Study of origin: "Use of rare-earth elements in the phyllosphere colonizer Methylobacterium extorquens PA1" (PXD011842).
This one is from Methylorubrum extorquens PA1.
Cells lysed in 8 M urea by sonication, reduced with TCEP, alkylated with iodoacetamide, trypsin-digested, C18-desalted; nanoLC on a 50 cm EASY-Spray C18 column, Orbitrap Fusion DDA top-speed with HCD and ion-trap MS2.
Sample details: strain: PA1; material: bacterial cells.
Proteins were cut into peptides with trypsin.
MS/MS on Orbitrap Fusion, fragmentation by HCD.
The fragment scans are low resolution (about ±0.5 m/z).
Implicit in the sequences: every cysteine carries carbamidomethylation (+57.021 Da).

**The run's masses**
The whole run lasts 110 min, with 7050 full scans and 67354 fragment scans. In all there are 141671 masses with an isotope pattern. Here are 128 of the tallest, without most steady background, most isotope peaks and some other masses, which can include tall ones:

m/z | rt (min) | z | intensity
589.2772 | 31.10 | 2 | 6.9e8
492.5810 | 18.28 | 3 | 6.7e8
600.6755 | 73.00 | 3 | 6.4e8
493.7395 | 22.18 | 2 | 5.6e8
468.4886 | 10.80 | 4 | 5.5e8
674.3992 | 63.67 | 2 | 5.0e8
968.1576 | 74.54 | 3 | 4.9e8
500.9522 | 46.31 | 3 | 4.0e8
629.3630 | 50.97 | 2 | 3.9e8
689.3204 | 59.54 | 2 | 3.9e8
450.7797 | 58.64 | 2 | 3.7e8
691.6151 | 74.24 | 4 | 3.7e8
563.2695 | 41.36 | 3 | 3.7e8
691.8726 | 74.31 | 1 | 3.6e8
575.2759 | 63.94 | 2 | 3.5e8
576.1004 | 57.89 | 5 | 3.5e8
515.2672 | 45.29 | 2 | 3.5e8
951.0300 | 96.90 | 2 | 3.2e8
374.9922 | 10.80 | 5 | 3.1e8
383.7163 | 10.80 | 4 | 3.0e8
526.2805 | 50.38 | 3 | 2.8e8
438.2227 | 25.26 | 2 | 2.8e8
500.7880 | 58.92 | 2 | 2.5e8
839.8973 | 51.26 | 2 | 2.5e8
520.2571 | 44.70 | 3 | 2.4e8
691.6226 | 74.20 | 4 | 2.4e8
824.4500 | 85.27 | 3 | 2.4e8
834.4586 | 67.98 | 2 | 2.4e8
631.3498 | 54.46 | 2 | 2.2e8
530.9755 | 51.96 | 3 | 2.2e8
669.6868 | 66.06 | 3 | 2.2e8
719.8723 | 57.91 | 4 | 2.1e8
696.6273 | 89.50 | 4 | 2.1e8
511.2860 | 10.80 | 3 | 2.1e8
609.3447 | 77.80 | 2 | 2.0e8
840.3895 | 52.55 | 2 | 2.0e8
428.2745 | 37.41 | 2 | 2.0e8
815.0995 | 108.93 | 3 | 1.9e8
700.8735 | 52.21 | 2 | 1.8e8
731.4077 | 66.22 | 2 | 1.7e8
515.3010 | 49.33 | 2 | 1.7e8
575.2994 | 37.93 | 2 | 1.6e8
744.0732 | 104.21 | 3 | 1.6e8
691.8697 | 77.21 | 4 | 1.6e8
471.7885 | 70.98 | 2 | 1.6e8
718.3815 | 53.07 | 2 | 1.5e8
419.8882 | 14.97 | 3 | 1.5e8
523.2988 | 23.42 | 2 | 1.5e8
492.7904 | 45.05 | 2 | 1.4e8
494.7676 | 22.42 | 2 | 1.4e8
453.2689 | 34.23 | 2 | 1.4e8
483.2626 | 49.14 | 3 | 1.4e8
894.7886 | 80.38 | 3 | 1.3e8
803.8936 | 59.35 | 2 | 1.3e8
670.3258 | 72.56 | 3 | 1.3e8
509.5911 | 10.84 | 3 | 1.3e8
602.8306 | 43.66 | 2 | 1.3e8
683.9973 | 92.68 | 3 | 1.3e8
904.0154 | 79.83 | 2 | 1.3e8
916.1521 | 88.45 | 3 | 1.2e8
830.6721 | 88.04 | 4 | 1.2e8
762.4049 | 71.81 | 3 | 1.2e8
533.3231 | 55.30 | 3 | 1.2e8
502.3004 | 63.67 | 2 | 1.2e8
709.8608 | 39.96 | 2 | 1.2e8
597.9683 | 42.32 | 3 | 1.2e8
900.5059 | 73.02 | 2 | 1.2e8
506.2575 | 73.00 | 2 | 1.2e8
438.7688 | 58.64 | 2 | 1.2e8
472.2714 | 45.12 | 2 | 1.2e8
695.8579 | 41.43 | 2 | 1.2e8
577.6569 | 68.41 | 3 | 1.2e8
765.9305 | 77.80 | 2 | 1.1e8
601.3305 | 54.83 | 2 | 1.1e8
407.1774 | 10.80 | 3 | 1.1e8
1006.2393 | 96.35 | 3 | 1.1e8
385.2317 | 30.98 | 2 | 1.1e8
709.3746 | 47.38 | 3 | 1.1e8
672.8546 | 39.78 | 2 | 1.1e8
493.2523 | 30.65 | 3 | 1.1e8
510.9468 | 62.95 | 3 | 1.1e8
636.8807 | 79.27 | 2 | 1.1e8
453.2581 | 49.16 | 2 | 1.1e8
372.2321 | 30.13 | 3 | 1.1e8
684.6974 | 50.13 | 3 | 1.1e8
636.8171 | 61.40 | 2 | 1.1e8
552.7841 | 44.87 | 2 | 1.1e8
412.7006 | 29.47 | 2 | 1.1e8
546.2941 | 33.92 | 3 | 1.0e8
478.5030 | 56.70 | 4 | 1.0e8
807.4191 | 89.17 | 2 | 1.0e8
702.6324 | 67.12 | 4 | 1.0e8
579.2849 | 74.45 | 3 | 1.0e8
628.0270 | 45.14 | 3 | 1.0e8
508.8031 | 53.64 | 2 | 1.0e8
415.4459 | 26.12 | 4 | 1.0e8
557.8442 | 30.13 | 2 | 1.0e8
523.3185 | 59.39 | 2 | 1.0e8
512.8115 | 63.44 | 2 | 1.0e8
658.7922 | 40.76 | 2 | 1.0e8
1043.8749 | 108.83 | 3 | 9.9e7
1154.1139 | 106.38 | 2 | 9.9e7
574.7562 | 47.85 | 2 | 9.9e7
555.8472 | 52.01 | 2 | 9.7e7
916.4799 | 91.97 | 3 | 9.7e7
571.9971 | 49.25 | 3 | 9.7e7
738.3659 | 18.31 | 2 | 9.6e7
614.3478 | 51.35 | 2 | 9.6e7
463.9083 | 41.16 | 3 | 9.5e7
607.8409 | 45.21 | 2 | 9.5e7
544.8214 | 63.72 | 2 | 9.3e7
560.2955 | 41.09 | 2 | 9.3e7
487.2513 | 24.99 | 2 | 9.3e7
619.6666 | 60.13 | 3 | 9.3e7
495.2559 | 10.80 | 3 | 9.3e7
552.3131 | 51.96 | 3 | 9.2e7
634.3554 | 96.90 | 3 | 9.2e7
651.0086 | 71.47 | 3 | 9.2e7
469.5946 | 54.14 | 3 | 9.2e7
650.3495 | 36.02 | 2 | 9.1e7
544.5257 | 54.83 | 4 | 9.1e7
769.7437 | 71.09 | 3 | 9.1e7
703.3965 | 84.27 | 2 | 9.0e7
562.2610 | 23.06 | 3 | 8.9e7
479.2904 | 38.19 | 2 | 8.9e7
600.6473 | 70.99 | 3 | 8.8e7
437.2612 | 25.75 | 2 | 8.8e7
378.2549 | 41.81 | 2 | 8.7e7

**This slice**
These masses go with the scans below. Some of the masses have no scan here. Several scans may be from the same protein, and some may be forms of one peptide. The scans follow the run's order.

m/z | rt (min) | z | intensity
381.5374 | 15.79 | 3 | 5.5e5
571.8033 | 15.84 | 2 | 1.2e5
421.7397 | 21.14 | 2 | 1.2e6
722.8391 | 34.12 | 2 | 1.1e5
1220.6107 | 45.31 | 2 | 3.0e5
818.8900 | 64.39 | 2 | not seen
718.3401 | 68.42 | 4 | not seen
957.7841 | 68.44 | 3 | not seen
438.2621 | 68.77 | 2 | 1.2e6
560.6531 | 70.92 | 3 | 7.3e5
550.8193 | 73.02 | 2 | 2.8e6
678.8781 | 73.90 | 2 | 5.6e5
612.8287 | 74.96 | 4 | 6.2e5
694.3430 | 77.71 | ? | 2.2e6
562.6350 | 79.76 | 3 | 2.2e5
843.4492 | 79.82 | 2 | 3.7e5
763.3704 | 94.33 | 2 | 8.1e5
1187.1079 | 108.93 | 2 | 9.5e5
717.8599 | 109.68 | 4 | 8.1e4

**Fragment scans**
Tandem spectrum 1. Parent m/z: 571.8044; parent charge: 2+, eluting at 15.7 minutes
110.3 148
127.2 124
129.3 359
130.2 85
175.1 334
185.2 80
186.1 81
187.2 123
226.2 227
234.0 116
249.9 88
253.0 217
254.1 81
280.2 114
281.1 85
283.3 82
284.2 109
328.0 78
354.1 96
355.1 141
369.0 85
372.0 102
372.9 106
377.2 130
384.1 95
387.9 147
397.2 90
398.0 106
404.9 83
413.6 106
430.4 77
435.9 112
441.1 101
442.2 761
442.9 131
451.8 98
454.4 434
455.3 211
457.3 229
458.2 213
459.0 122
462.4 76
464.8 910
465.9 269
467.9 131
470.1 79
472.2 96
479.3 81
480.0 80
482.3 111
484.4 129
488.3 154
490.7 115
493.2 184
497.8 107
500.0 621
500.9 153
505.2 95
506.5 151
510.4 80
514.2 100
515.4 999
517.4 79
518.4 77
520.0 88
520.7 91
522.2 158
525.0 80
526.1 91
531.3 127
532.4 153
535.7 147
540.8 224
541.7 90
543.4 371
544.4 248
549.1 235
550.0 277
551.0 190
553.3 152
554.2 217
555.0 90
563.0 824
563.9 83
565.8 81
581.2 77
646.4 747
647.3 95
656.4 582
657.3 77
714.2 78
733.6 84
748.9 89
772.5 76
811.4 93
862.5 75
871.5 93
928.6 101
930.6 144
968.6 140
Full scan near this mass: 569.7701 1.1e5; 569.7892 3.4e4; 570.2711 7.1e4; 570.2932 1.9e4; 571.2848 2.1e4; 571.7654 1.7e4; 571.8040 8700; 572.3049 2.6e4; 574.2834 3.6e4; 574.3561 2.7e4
Candidate: ITGPKPMQDR 98%
From: Putative inositol monophosphatase family protein (TK0001_5316, A0A2N9AX37, Methylorubrum extorquens)
Ions assigned:
515.4,y9^2+
464.8,y8^2+
563.0,precursor-H2O^2+
646.4,y5
175.1,y1
549.1,y4
187.2,a2
928.6,y8
647.3,y5 iso1
871.5,y7
479.3,b5-H2O

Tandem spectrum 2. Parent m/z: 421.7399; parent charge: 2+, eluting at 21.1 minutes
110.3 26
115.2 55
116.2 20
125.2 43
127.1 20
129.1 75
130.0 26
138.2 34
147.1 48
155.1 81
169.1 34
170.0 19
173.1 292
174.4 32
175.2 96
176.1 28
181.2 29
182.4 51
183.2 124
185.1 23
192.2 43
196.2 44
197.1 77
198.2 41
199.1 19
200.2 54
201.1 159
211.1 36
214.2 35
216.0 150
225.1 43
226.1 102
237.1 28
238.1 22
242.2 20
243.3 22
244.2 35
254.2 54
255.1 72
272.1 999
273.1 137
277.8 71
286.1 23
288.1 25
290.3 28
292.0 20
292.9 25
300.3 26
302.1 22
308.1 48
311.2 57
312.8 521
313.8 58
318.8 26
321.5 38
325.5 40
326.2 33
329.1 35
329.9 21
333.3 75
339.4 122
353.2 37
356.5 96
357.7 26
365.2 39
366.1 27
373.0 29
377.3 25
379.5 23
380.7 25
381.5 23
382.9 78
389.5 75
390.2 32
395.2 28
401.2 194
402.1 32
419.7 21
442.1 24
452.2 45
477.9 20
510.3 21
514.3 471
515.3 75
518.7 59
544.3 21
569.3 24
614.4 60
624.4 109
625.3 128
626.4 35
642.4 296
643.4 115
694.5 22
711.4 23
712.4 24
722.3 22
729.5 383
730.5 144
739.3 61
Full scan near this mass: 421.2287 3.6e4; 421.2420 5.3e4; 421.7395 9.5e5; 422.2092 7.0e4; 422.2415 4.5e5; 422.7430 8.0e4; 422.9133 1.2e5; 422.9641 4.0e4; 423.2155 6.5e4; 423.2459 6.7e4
Candidate: LSQIEPR 99%
From: Putative inositol monophosphatase family protein (TK0001_5316, A0A2N9AX37, Methylorubrum extorquens)
Ions assigned:
272.1,y2
312.8,y5-H2O^2+
514.3,y4
729.5,y6
642.4,y5
173.1,a2
401.2,y3
201.1,b2
730.5,y6 iso1
625.3,y5-NH3
183.2,b2-H2O
643.4,y5 iso1
624.4,y5-H2O
175.2,y1
515.3,y4 iso1
311.2,b3-H2O
254.2,y2-H2O
329.1,b3
626.4,y5-NH3 iso1
402.1,y3 iso1
712.4,y6-NH3
711.4,y6-H2O

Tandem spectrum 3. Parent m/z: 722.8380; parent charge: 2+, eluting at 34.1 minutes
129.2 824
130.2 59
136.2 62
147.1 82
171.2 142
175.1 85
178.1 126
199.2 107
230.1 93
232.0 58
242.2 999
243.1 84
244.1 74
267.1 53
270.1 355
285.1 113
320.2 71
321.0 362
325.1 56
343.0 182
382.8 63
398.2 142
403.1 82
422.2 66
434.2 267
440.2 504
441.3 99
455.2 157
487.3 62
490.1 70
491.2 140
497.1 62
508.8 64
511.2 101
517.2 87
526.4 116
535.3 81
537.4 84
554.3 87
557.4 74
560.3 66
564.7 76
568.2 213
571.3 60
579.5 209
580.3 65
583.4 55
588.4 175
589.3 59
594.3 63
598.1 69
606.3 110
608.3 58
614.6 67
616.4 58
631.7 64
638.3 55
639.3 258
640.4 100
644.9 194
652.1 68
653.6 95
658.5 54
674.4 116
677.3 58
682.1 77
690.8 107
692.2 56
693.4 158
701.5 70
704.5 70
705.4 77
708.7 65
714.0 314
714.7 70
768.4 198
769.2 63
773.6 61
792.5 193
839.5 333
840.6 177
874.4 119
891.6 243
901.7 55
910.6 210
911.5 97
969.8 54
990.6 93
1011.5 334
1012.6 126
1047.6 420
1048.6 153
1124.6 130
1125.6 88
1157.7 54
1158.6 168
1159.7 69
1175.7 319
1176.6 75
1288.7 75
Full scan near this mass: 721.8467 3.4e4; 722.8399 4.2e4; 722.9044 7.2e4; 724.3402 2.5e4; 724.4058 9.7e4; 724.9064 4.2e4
Candidate: CCLTAAEAGAPPAR 99%
From: DUF1186 domain-containing protein (KEC54_09360, A0AAX3WJG3, Methylorubrum extorquens)
Ions assigned:
440.2,y4
321.0,b2
1011.5,y11
839.5,y9
714.0,precursor-H2O^2+
434.2,b3
639.3,y7
568.2,y6
910.6,y10
768.4,y8
343.0,y3
840.6,y9 iso1
588.4,b5-H2O
1124.6,y12
1012.6,y11 iso1
606.3,b5
511.2,y5
640.4,y7 iso1
441.3,y4 iso1
911.5,y10 iso1
1125.6,y12 iso1
517.2,b4-H2O
175.1,y1
535.3,b4
320.2,y7^2+
422.2,y4-H2O
769.2,y8 iso1
589.3,b5-H2O iso1
677.3,b6
325.1,y3-H2O

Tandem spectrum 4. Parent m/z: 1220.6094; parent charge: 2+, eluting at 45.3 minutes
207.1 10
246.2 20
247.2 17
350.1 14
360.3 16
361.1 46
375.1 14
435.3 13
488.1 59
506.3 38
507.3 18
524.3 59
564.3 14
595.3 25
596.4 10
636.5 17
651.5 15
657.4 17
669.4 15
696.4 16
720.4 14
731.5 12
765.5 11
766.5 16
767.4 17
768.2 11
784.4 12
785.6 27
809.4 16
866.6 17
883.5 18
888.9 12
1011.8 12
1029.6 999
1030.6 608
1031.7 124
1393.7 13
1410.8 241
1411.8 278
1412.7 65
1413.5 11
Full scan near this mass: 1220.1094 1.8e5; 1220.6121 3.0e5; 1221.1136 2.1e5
Candidate: EAGGVVCDLQGRPAVYNRPEPR 60%
From: Putative inositol monophosphatase family protein (TK0001_5316, A0A2N9AX37, Methylorubrum extorquens), if the peptide is right
Ions assigned:
1029.6,b10
1411.8,y12
1410.8,b14
1412.7,y12 iso1

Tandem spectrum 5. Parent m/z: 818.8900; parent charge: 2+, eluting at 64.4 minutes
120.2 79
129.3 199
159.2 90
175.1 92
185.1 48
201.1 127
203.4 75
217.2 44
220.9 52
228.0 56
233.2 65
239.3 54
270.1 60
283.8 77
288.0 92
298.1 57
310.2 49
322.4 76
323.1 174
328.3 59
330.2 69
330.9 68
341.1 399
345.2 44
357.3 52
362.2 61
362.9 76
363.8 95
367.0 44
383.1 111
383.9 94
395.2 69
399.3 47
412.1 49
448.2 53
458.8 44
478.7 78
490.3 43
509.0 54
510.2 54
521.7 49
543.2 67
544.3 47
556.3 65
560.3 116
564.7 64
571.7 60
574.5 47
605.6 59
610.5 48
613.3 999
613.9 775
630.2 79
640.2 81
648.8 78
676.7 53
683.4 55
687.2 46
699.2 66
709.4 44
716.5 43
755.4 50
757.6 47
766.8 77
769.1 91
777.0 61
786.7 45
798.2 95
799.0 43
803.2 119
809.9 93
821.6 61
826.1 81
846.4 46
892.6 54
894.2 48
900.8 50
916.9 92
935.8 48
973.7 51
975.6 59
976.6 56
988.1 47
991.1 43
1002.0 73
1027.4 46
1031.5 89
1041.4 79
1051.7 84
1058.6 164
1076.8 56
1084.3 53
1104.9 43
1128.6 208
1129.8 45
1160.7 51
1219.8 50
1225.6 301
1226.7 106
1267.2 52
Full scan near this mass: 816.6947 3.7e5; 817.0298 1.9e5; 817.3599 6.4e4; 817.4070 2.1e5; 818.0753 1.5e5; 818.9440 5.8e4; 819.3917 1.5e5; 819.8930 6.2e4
Candidate: [-17.0265]-QASAAPPDLSAFDAHR 99%
From: DUF1186 domain-containing protein (KEC54_09360, A0AAX3WJG3, Methylorubrum extorquens)
Ions assigned:
613.3,y11^2+
341.1,b4
1225.6,y11
1128.6,y10
323.1,b4-H2O
803.2,y7
383.1,y3
1226.7,y11 iso1
809.9,precursor-H2O^2+
175.1,y1
1031.5,y9
120.2,imm. F
395.2,b5-NH3
270.1,b3
412.1,b5
1129.8,y10 iso1
716.5,y6

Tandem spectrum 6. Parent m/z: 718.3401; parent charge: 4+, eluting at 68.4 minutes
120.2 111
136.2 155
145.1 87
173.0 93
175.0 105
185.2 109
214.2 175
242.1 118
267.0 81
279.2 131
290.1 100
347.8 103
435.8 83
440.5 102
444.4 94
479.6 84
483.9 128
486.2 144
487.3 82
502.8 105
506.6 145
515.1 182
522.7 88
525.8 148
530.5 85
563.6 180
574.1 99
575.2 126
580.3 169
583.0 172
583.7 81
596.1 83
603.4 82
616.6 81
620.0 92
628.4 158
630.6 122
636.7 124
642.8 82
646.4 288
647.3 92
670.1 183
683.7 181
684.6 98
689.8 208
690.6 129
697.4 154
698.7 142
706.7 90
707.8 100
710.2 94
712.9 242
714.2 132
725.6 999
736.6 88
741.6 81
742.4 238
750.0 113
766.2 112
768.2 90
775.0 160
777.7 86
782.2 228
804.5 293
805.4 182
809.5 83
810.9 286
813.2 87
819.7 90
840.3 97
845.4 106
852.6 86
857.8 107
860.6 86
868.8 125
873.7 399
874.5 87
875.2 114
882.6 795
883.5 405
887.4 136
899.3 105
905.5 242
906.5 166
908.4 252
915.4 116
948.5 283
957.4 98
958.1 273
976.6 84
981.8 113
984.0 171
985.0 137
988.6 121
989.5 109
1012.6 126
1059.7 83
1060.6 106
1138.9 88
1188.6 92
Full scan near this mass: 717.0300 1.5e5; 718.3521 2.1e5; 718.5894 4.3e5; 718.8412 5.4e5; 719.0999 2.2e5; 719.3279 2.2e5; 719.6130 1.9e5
Candidate: DRVDQALNHVDDAIGSGMATSANLEDR 99%
From: histidine kinase (KEC54_10320, A0AAX3WKC2, Methylorubrum extorquens)
Ions assigned:
725.6,b13^2+
882.6,b17^2+
873.7,b17-H2O^2+
804.5,y7 or y16^2+
646.4,y5
905.5,y8
782.2,b14^2+
906.5,y8 iso1
486.2,b4
175.0,y1
290.1,y2
647.3,y5 iso1
976.6,y9

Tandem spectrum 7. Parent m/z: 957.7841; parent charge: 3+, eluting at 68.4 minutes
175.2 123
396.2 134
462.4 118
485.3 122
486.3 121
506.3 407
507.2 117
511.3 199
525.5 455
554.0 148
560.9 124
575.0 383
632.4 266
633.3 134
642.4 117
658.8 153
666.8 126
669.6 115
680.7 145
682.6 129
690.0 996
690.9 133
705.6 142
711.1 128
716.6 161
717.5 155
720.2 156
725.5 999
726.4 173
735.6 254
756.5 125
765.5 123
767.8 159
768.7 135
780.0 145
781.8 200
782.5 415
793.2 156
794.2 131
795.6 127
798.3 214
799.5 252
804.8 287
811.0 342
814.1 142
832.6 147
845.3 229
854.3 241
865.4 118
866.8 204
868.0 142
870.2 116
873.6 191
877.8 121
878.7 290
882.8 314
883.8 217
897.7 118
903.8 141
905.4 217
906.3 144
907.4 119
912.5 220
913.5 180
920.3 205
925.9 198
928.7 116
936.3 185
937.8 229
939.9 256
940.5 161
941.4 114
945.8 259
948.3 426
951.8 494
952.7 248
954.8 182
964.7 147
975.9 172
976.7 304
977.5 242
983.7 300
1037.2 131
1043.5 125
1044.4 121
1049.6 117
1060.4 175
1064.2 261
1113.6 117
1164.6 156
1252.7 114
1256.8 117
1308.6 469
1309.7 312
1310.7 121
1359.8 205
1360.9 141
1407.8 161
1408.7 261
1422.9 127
Candidate: DRVDQALNHVDDAIGSGMATSANLEDR picked at isotope +1 98%
From: histidine kinase (KEC54_10320, A0AAX3WKC2, Methylorubrum extorquens)
Ions assigned:
725.5,b13^2+
690.0,b12^2+ or b20^3+
951.8,precursor-H2O^3+
1308.6,y13
525.5,b9^2+
948.3,b18^2+
575.0,b10^2+
882.8,b17^2+
1309.7,y13 iso1
976.7,y9
983.7,b19^2+
804.8,y16^2+ or y7
977.5,y9 iso1
854.3,b16^2+
912.5,b8
905.4,y8
1164.6,y11
906.3,y8 iso1
1037.2,y20^2+
175.2,y1
1049.6,b9

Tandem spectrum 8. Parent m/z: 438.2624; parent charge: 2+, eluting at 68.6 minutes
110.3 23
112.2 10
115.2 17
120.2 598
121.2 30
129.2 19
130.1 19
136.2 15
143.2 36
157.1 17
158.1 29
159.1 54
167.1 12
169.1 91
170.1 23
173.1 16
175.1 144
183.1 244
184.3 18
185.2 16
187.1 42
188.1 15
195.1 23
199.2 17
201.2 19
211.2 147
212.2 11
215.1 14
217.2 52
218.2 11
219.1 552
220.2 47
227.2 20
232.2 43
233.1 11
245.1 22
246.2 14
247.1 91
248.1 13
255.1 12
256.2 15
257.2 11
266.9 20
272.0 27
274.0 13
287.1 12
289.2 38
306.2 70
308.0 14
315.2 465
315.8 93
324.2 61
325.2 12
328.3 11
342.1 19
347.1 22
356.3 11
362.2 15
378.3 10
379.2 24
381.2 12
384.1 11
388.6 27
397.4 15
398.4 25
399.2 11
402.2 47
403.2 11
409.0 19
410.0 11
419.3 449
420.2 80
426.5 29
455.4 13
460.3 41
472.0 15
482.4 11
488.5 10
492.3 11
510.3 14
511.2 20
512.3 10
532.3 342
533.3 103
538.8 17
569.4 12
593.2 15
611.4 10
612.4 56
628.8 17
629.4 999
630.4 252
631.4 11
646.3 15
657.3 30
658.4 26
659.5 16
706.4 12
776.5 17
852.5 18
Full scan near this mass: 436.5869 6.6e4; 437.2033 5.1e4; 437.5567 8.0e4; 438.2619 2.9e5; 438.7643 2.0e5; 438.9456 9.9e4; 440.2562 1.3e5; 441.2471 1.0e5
Candidate: VFPLLMR 99%
From: DUF1186 domain-containing protein (KEC54_09360, A0AAX3WJG3, Methylorubrum extorquens)
Ions assigned:
629.4,y5
120.2,imm. F
219.1,a2
315.2,y5^2+
419.3,y3
532.3,y4
630.4,y5 iso1
175.1,y1
533.3,y4 iso1
247.1,b2
420.2,y3 iso1
306.2,y2
612.4,y5-NH3
402.2,y3-NH3
289.2,y2-NH3
158.1,y1-NH3
403.2,y3-NH3 iso1

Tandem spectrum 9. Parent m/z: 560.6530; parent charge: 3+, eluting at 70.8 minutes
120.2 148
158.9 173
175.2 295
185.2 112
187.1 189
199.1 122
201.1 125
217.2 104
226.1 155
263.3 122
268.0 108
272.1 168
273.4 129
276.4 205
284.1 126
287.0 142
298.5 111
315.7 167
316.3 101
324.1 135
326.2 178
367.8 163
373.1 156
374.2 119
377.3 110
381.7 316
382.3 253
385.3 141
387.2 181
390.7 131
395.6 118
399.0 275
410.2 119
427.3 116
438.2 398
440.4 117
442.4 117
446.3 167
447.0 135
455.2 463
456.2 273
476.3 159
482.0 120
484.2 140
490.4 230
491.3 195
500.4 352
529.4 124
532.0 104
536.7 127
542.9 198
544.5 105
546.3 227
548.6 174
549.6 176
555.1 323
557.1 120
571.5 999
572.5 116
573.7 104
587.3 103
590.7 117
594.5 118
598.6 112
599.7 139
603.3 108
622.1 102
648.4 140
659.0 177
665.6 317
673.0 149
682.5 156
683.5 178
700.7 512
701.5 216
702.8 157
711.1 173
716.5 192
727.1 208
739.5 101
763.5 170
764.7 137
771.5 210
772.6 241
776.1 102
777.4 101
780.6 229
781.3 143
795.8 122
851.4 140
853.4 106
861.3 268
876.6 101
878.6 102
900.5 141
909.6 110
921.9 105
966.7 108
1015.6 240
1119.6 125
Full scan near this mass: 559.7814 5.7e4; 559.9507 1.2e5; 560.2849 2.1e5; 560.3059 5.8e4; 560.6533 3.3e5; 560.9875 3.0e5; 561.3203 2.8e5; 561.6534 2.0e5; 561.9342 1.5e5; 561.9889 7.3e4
Candidate: QGRIPLDEAEALLVR 99%
From: DUF1186 domain-containing protein (KEC54_09360, A0AAX3WJG3, Methylorubrum extorquens)
Ions assigned:
571.5,y5
700.7,y6
455.2,b8^2+ or b4
500.4,y4
665.6,b6
381.7,b7-H2O^2+
175.2,y1
1015.6,y9
780.6,b7
701.5,y6 iso1
771.5,y7
387.2,y3
900.5,y8
390.7,b7^2+
572.5,y5 iso1
909.6,b8

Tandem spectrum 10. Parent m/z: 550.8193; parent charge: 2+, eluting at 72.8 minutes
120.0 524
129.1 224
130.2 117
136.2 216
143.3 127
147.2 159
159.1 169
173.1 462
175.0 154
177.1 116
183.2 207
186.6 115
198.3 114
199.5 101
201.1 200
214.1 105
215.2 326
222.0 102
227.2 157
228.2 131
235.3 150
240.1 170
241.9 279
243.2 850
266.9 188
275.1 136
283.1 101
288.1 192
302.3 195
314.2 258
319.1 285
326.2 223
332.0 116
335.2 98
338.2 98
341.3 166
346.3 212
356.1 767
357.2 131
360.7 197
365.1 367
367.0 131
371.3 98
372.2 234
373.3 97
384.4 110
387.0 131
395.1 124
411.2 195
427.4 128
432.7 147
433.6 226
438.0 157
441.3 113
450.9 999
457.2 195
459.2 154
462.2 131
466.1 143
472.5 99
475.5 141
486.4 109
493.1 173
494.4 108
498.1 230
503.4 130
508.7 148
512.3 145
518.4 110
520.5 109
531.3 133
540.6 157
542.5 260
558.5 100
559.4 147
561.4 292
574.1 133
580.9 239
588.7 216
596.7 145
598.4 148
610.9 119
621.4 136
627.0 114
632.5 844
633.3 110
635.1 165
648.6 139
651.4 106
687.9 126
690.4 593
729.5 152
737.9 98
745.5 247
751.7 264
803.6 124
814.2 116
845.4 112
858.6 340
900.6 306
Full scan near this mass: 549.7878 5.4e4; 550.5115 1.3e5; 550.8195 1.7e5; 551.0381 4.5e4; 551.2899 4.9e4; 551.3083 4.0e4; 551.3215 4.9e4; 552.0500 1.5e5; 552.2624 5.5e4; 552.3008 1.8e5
Candidate: LELLAELSGR 99%
From: histidine kinase (KEC54_10320, A0AAX3WKC2, Methylorubrum extorquens)
Ions assigned:
243.2,b2
632.5,y6
356.1,b3
858.6,y8
215.2,a2
561.4,y5
319.1,y3
745.5,y7
175.0,y1
357.2,b3 iso1
441.3,a4
633.3,y6 iso1
651.4,b6-H2O
338.2,b3-H2O

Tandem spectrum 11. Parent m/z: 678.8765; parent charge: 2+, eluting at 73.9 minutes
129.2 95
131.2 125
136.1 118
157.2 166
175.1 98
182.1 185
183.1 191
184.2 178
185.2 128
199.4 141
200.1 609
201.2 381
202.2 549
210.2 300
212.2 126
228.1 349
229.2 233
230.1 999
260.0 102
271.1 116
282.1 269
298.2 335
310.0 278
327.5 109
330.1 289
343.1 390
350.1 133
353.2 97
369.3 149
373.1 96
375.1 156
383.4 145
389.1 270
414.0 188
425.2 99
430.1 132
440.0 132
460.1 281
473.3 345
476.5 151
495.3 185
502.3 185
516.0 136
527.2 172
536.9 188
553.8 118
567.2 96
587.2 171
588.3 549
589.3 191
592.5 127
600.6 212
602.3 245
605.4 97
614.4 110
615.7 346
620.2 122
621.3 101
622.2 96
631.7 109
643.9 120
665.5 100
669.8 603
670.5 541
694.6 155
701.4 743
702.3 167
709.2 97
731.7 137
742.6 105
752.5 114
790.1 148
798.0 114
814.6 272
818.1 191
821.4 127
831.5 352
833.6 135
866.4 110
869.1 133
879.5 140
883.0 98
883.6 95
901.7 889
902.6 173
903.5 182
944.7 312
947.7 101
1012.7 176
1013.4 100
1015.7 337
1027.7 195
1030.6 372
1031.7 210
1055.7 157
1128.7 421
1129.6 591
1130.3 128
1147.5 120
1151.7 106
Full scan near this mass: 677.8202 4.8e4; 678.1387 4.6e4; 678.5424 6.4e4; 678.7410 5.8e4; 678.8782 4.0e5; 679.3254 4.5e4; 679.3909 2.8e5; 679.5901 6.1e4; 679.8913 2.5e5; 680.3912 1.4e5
Candidate: QVVESLIDNALR 99%
From: histidine kinase (KEC54_10320, A0AAX3WKC2, Methylorubrum extorquens)
Ions assigned:
901.7,y8
701.4,y6
200.1,a2
669.8,precursor-H2O^2+
1129.6,y10
588.3,y5
1030.6,y9
228.1,b2
473.3,y4
210.2,b2-H2O
814.6,y7
1031.7,y9 iso1
589.3,y5 iso1
902.6,y8 iso1
702.3,y6 iso1
157.2,y1-H2O
516.0,y9^2+
752.5,b7-NH3
866.4,b8-H2O
175.1,y1

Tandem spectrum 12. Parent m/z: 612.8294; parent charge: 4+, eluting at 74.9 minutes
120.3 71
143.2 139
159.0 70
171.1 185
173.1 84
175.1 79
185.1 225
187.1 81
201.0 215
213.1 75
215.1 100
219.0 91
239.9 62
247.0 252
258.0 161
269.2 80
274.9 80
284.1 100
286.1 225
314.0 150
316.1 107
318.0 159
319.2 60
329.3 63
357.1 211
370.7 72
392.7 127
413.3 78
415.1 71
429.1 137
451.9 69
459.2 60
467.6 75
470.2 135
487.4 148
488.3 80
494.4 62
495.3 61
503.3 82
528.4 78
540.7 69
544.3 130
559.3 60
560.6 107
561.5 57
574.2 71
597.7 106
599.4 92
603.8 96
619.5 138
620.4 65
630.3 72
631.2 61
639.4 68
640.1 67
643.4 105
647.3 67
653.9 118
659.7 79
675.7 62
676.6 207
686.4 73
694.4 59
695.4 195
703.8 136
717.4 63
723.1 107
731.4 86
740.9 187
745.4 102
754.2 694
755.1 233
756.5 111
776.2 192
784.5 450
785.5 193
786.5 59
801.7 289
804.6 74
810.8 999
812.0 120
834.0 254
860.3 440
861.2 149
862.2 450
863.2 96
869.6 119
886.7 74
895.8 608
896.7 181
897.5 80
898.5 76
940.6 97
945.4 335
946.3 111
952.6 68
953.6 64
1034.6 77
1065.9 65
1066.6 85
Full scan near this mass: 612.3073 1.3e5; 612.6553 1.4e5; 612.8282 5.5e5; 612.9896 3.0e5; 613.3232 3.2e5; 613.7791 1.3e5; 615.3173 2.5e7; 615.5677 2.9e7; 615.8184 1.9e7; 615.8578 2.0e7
Candidate: MDAELVAVLTQENHLPAEALKR 99%
From: DUF1186 domain-containing protein (KEC54_09360, A0AAX3WJG3, Methylorubrum extorquens)
Ions assigned:
810.8,y14^2+
754.2,y13^2+
895.8,y16^2+
784.5,y7
860.3,y15^2+
945.4,y17^2+
247.0,b2
286.1,y2-NH3
785.5,y7 iso1
776.2,b14^2+
318.0,b3
487.4,y4
429.1,b4-H2O
703.8,y12^2+
392.7,y7^2+
599.4,y5-NH3
219.0,a2
175.1,y1
1034.6,y9
639.4,y11^2+

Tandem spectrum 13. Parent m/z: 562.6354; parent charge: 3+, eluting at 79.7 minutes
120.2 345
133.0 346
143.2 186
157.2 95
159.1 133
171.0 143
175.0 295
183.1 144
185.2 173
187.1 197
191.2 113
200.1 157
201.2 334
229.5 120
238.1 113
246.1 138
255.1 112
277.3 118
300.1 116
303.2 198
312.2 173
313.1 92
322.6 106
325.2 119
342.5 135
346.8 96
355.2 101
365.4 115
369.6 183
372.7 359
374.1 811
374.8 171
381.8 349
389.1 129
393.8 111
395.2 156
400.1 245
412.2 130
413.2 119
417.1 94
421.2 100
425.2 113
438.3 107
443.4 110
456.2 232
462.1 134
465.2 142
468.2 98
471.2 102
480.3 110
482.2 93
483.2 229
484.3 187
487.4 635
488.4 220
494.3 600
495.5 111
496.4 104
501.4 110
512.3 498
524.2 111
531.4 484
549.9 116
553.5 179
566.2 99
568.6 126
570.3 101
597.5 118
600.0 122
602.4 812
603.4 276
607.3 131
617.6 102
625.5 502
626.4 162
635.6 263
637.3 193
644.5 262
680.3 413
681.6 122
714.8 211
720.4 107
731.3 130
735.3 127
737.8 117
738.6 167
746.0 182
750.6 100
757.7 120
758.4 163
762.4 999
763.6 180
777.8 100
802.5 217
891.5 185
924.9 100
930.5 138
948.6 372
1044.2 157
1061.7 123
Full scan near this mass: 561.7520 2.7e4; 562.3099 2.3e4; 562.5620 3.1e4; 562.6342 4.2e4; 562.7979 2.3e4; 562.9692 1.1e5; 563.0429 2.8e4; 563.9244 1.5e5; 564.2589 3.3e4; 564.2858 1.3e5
Candidate: TPLTVILGECDLAQR 99%
From: histidine kinase (KEC54_10320, A0AAX3WKC2, Methylorubrum extorquens)
Ions assigned:
762.4,y6
602.4,y5
374.1,y3
487.4,y4
494.3,b5-H2O
625.5,b6
512.3,b5
531.4,y9^2+
948.6,y8
381.8,y6^2+
175.0,y1
603.4,y5 iso1
488.4,y4 iso1
303.2,y2
637.3,y11^2+
891.5,y7
763.6,y6 iso1
312.2,b3
738.6,b7
626.4,b6 iso1
1061.7,y9
495.5,b5-H2O iso1

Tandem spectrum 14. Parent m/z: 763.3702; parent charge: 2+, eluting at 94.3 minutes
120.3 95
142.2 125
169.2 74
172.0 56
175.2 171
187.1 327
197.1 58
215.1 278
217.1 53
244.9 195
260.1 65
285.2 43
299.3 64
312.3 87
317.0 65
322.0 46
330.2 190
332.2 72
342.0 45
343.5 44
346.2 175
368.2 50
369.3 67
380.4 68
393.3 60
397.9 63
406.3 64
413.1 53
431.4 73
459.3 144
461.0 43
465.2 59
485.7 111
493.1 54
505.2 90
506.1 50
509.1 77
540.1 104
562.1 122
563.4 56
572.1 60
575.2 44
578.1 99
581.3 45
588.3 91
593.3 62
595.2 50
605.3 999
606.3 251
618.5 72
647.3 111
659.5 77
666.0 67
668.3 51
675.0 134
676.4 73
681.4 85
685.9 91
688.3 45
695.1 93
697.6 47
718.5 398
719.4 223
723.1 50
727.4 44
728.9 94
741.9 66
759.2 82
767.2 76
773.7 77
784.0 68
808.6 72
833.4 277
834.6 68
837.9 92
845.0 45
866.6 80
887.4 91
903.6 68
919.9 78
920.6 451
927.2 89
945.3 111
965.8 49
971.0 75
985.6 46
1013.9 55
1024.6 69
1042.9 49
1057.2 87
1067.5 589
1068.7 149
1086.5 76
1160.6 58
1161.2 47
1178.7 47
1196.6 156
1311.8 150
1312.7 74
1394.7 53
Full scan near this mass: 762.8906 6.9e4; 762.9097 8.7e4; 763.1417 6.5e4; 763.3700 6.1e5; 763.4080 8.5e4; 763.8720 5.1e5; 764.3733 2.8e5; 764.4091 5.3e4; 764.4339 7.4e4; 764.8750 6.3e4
Candidate: ITDEFSDLPWFR 99%
From: DUF1186 domain-containing protein (KEC54_09360, A0AAX3WJG3, Methylorubrum extorquens)
Ions assigned:
605.3,y4
1067.5,y8
920.6,y7
718.5,y5
187.1,a2
215.1,b2
833.4,y6
719.4,y5 iso1
330.2,b3
175.2,y1
1196.6,y9
1311.8,y10
1068.7,y8 iso1
459.3,b4
120.3,imm. F
588.3,b5-H2O or y4-NH3
312.3,b3-H2O
1312.7,y10 iso1
431.4,a4
834.6,y6 iso1
197.1,b2-H2O
1394.7,y11-H2O
1178.7,y9-H2O
322.0,y2

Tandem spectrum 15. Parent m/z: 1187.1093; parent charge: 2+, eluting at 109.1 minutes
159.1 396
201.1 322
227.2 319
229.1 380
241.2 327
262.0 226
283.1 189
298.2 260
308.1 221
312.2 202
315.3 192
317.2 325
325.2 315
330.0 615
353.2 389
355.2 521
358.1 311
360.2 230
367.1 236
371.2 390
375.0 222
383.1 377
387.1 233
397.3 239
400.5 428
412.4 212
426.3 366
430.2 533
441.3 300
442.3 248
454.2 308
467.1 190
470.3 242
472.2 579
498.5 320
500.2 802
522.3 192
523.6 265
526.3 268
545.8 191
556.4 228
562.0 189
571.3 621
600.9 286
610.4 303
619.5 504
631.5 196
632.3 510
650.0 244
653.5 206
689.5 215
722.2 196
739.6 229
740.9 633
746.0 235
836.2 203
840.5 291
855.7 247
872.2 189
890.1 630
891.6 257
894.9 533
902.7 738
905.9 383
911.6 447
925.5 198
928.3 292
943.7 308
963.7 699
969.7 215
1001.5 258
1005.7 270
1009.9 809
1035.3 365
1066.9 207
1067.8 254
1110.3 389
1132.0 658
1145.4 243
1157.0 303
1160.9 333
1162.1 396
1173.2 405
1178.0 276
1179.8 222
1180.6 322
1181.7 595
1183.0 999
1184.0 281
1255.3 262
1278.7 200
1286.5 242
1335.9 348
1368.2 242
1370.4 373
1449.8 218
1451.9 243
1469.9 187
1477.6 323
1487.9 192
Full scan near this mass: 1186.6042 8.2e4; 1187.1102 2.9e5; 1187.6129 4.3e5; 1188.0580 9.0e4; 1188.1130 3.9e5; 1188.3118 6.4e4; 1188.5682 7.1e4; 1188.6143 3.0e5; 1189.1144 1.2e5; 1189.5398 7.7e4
Candidate: AAVEEAPAWIGWEEAVAYLGLK 99%
From: DUF1186 domain-containing protein (KEC54_09360, A0AAX3WJG3, Methylorubrum extorquens)
Ions assigned:
500.2,b5
571.3,b6
472.2,a5
430.2,y4
159.1,imm. W
371.2,b4
353.2,b4-H2O
317.2,y3
1178.0,precursor-H2O^2+
1278.7,y11
925.5,b9

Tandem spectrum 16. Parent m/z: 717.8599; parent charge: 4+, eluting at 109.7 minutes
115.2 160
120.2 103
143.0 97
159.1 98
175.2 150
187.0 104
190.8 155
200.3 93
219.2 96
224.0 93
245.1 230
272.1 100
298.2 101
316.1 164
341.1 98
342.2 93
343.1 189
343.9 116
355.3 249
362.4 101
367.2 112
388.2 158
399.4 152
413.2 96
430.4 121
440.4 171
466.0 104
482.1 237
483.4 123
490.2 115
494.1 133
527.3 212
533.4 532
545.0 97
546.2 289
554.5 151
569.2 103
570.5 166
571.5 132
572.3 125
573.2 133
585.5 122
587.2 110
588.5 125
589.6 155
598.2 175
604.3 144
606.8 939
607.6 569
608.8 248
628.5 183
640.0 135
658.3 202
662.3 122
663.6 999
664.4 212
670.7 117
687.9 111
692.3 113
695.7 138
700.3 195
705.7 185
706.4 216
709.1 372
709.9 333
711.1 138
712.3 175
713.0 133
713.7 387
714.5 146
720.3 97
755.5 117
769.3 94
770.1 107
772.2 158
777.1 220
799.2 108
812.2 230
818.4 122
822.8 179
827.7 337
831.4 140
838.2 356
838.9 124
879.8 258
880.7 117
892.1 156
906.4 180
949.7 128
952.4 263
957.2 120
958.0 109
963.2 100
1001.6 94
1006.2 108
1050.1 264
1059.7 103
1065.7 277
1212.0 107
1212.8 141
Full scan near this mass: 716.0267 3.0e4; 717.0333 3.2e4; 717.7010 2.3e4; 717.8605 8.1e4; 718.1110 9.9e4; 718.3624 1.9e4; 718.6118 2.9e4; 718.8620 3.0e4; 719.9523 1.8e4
Candidate: AAEDAEAIADEETNLLFWGLHALAAAR 99%
From: DUF1186 domain-containing protein (KEC54_09360, A0AAX3WJG3, Methylorubrum extorquens)
Ions assigned:
663.6,y12^2+
606.8,y11^2+
533.4,y10^2+
713.7,precursor-H2O^4+
827.7,y15^2+
709.9,y7
1065.7,y10
879.8,y9
777.1,y14^2+
658.3,b7
440.4,b5-H2O or y9^2+
115.2,a2
388.2,y4
892.1,y16^2+
554.5,y6-H2O
175.2,y1
1212.8,y11
483.4,y5-H2O
880.7,y9 iso1
587.2,b6
120.2,imm. F
159.1,imm. W
720.3,y13^2+

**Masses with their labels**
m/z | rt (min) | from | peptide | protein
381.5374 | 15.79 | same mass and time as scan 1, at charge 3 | ITGPKPMQDR | Putative inositol monophosphatase family protein (A0A2N9AX37)
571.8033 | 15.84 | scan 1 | ITGPKPMQDR | Putative inositol monophosphatase family protein (A0A2N9AX37)
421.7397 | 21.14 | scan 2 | LSQIEPR | Putative inositol monophosphatase family protein (A0A2N9AX37)
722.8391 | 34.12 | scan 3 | CCLTAAEAGAPPAR | DUF1186 domain-containing protein (A0AAX3WJG3)
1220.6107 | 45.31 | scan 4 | EAGGVVCDLQGRPAVYNRPEPR (uncertain) | Putative inositol monophosphatase family protein (A0A2N9AX37), if the peptide is right
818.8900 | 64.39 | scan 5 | [-17.0265]-QASAAPPDLSAFDAHR | DUF1186 domain-containing protein (A0AAX3WJG3)
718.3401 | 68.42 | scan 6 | DRVDQALNHVDDAIGSGMATSANLEDR | histidine kinase (A0AAX3WKC2)
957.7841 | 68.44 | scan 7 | DRVDQALNHVDDAIGSGMATSANLEDR picked at isotope +1 | histidine kinase (A0AAX3WKC2)
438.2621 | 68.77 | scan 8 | VFPLLMR | DUF1186 domain-containing protein (A0AAX3WJG3)
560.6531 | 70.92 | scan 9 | QGRIPLDEAEALLVR | DUF1186 domain-containing protein (A0AAX3WJG3)
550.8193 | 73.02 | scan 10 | LELLAELSGR | histidine kinase (A0AAX3WKC2)
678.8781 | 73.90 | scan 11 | QVVESLIDNALR | histidine kinase (A0AAX3WKC2)
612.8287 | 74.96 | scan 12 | MDAELVAVLTQENHLPAEALKR | DUF1186 domain-containing protein (A0AAX3WJG3)
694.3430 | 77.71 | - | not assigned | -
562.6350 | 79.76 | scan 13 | TPLTVILGECDLAQR | histidine kinase (A0AAX3WKC2)
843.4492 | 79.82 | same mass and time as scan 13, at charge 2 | TPLTVILGECDLAQR | histidine kinase (A0AAX3WKC2)
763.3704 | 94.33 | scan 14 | ITDEFSDLPWFR | DUF1186 domain-containing protein (A0AAX3WJG3)
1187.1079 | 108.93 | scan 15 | AAVEEAPAWIGWEEAVAYLGLK | DUF1186 domain-containing protein (A0AAX3WJG3)
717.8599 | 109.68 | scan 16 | AAEDAEAIADEETNLLFWGLHALAAAR | DUF1186 domain-containing protein (A0AAX3WJG3)

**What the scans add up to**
- Scans 1 and 2: 2 peptides of Putative inositol monophosphatase family protein (TK0001_5316, A0A2N9AX37, Methylorubrum extorquens). These scans cover residues 84-90 and 183-192 of its 292 residues. Scan 4 may belong here too.
- Scans 3, 5, 8, 9, 12, 14, 15 and 16: 8 peptides of DUF1186 domain-containing protein (KEC54_09360, A0AAX3WJG3, Methylorubrum extorquens). These scans cover residues 1-22, 41-67, 71-77, 140-154, 160-181, 196-207, 212-227 and 273-286 of its 291 residues.
- Scans 6, 7, 10, 11 and 13: 4 peptides of histidine kinase (KEC54_10320, A0AAX3WKC2, Methylorubrum extorquens). These scans cover residues 47-56, 83-109, 312-326 and 421-432 of its 545 residues.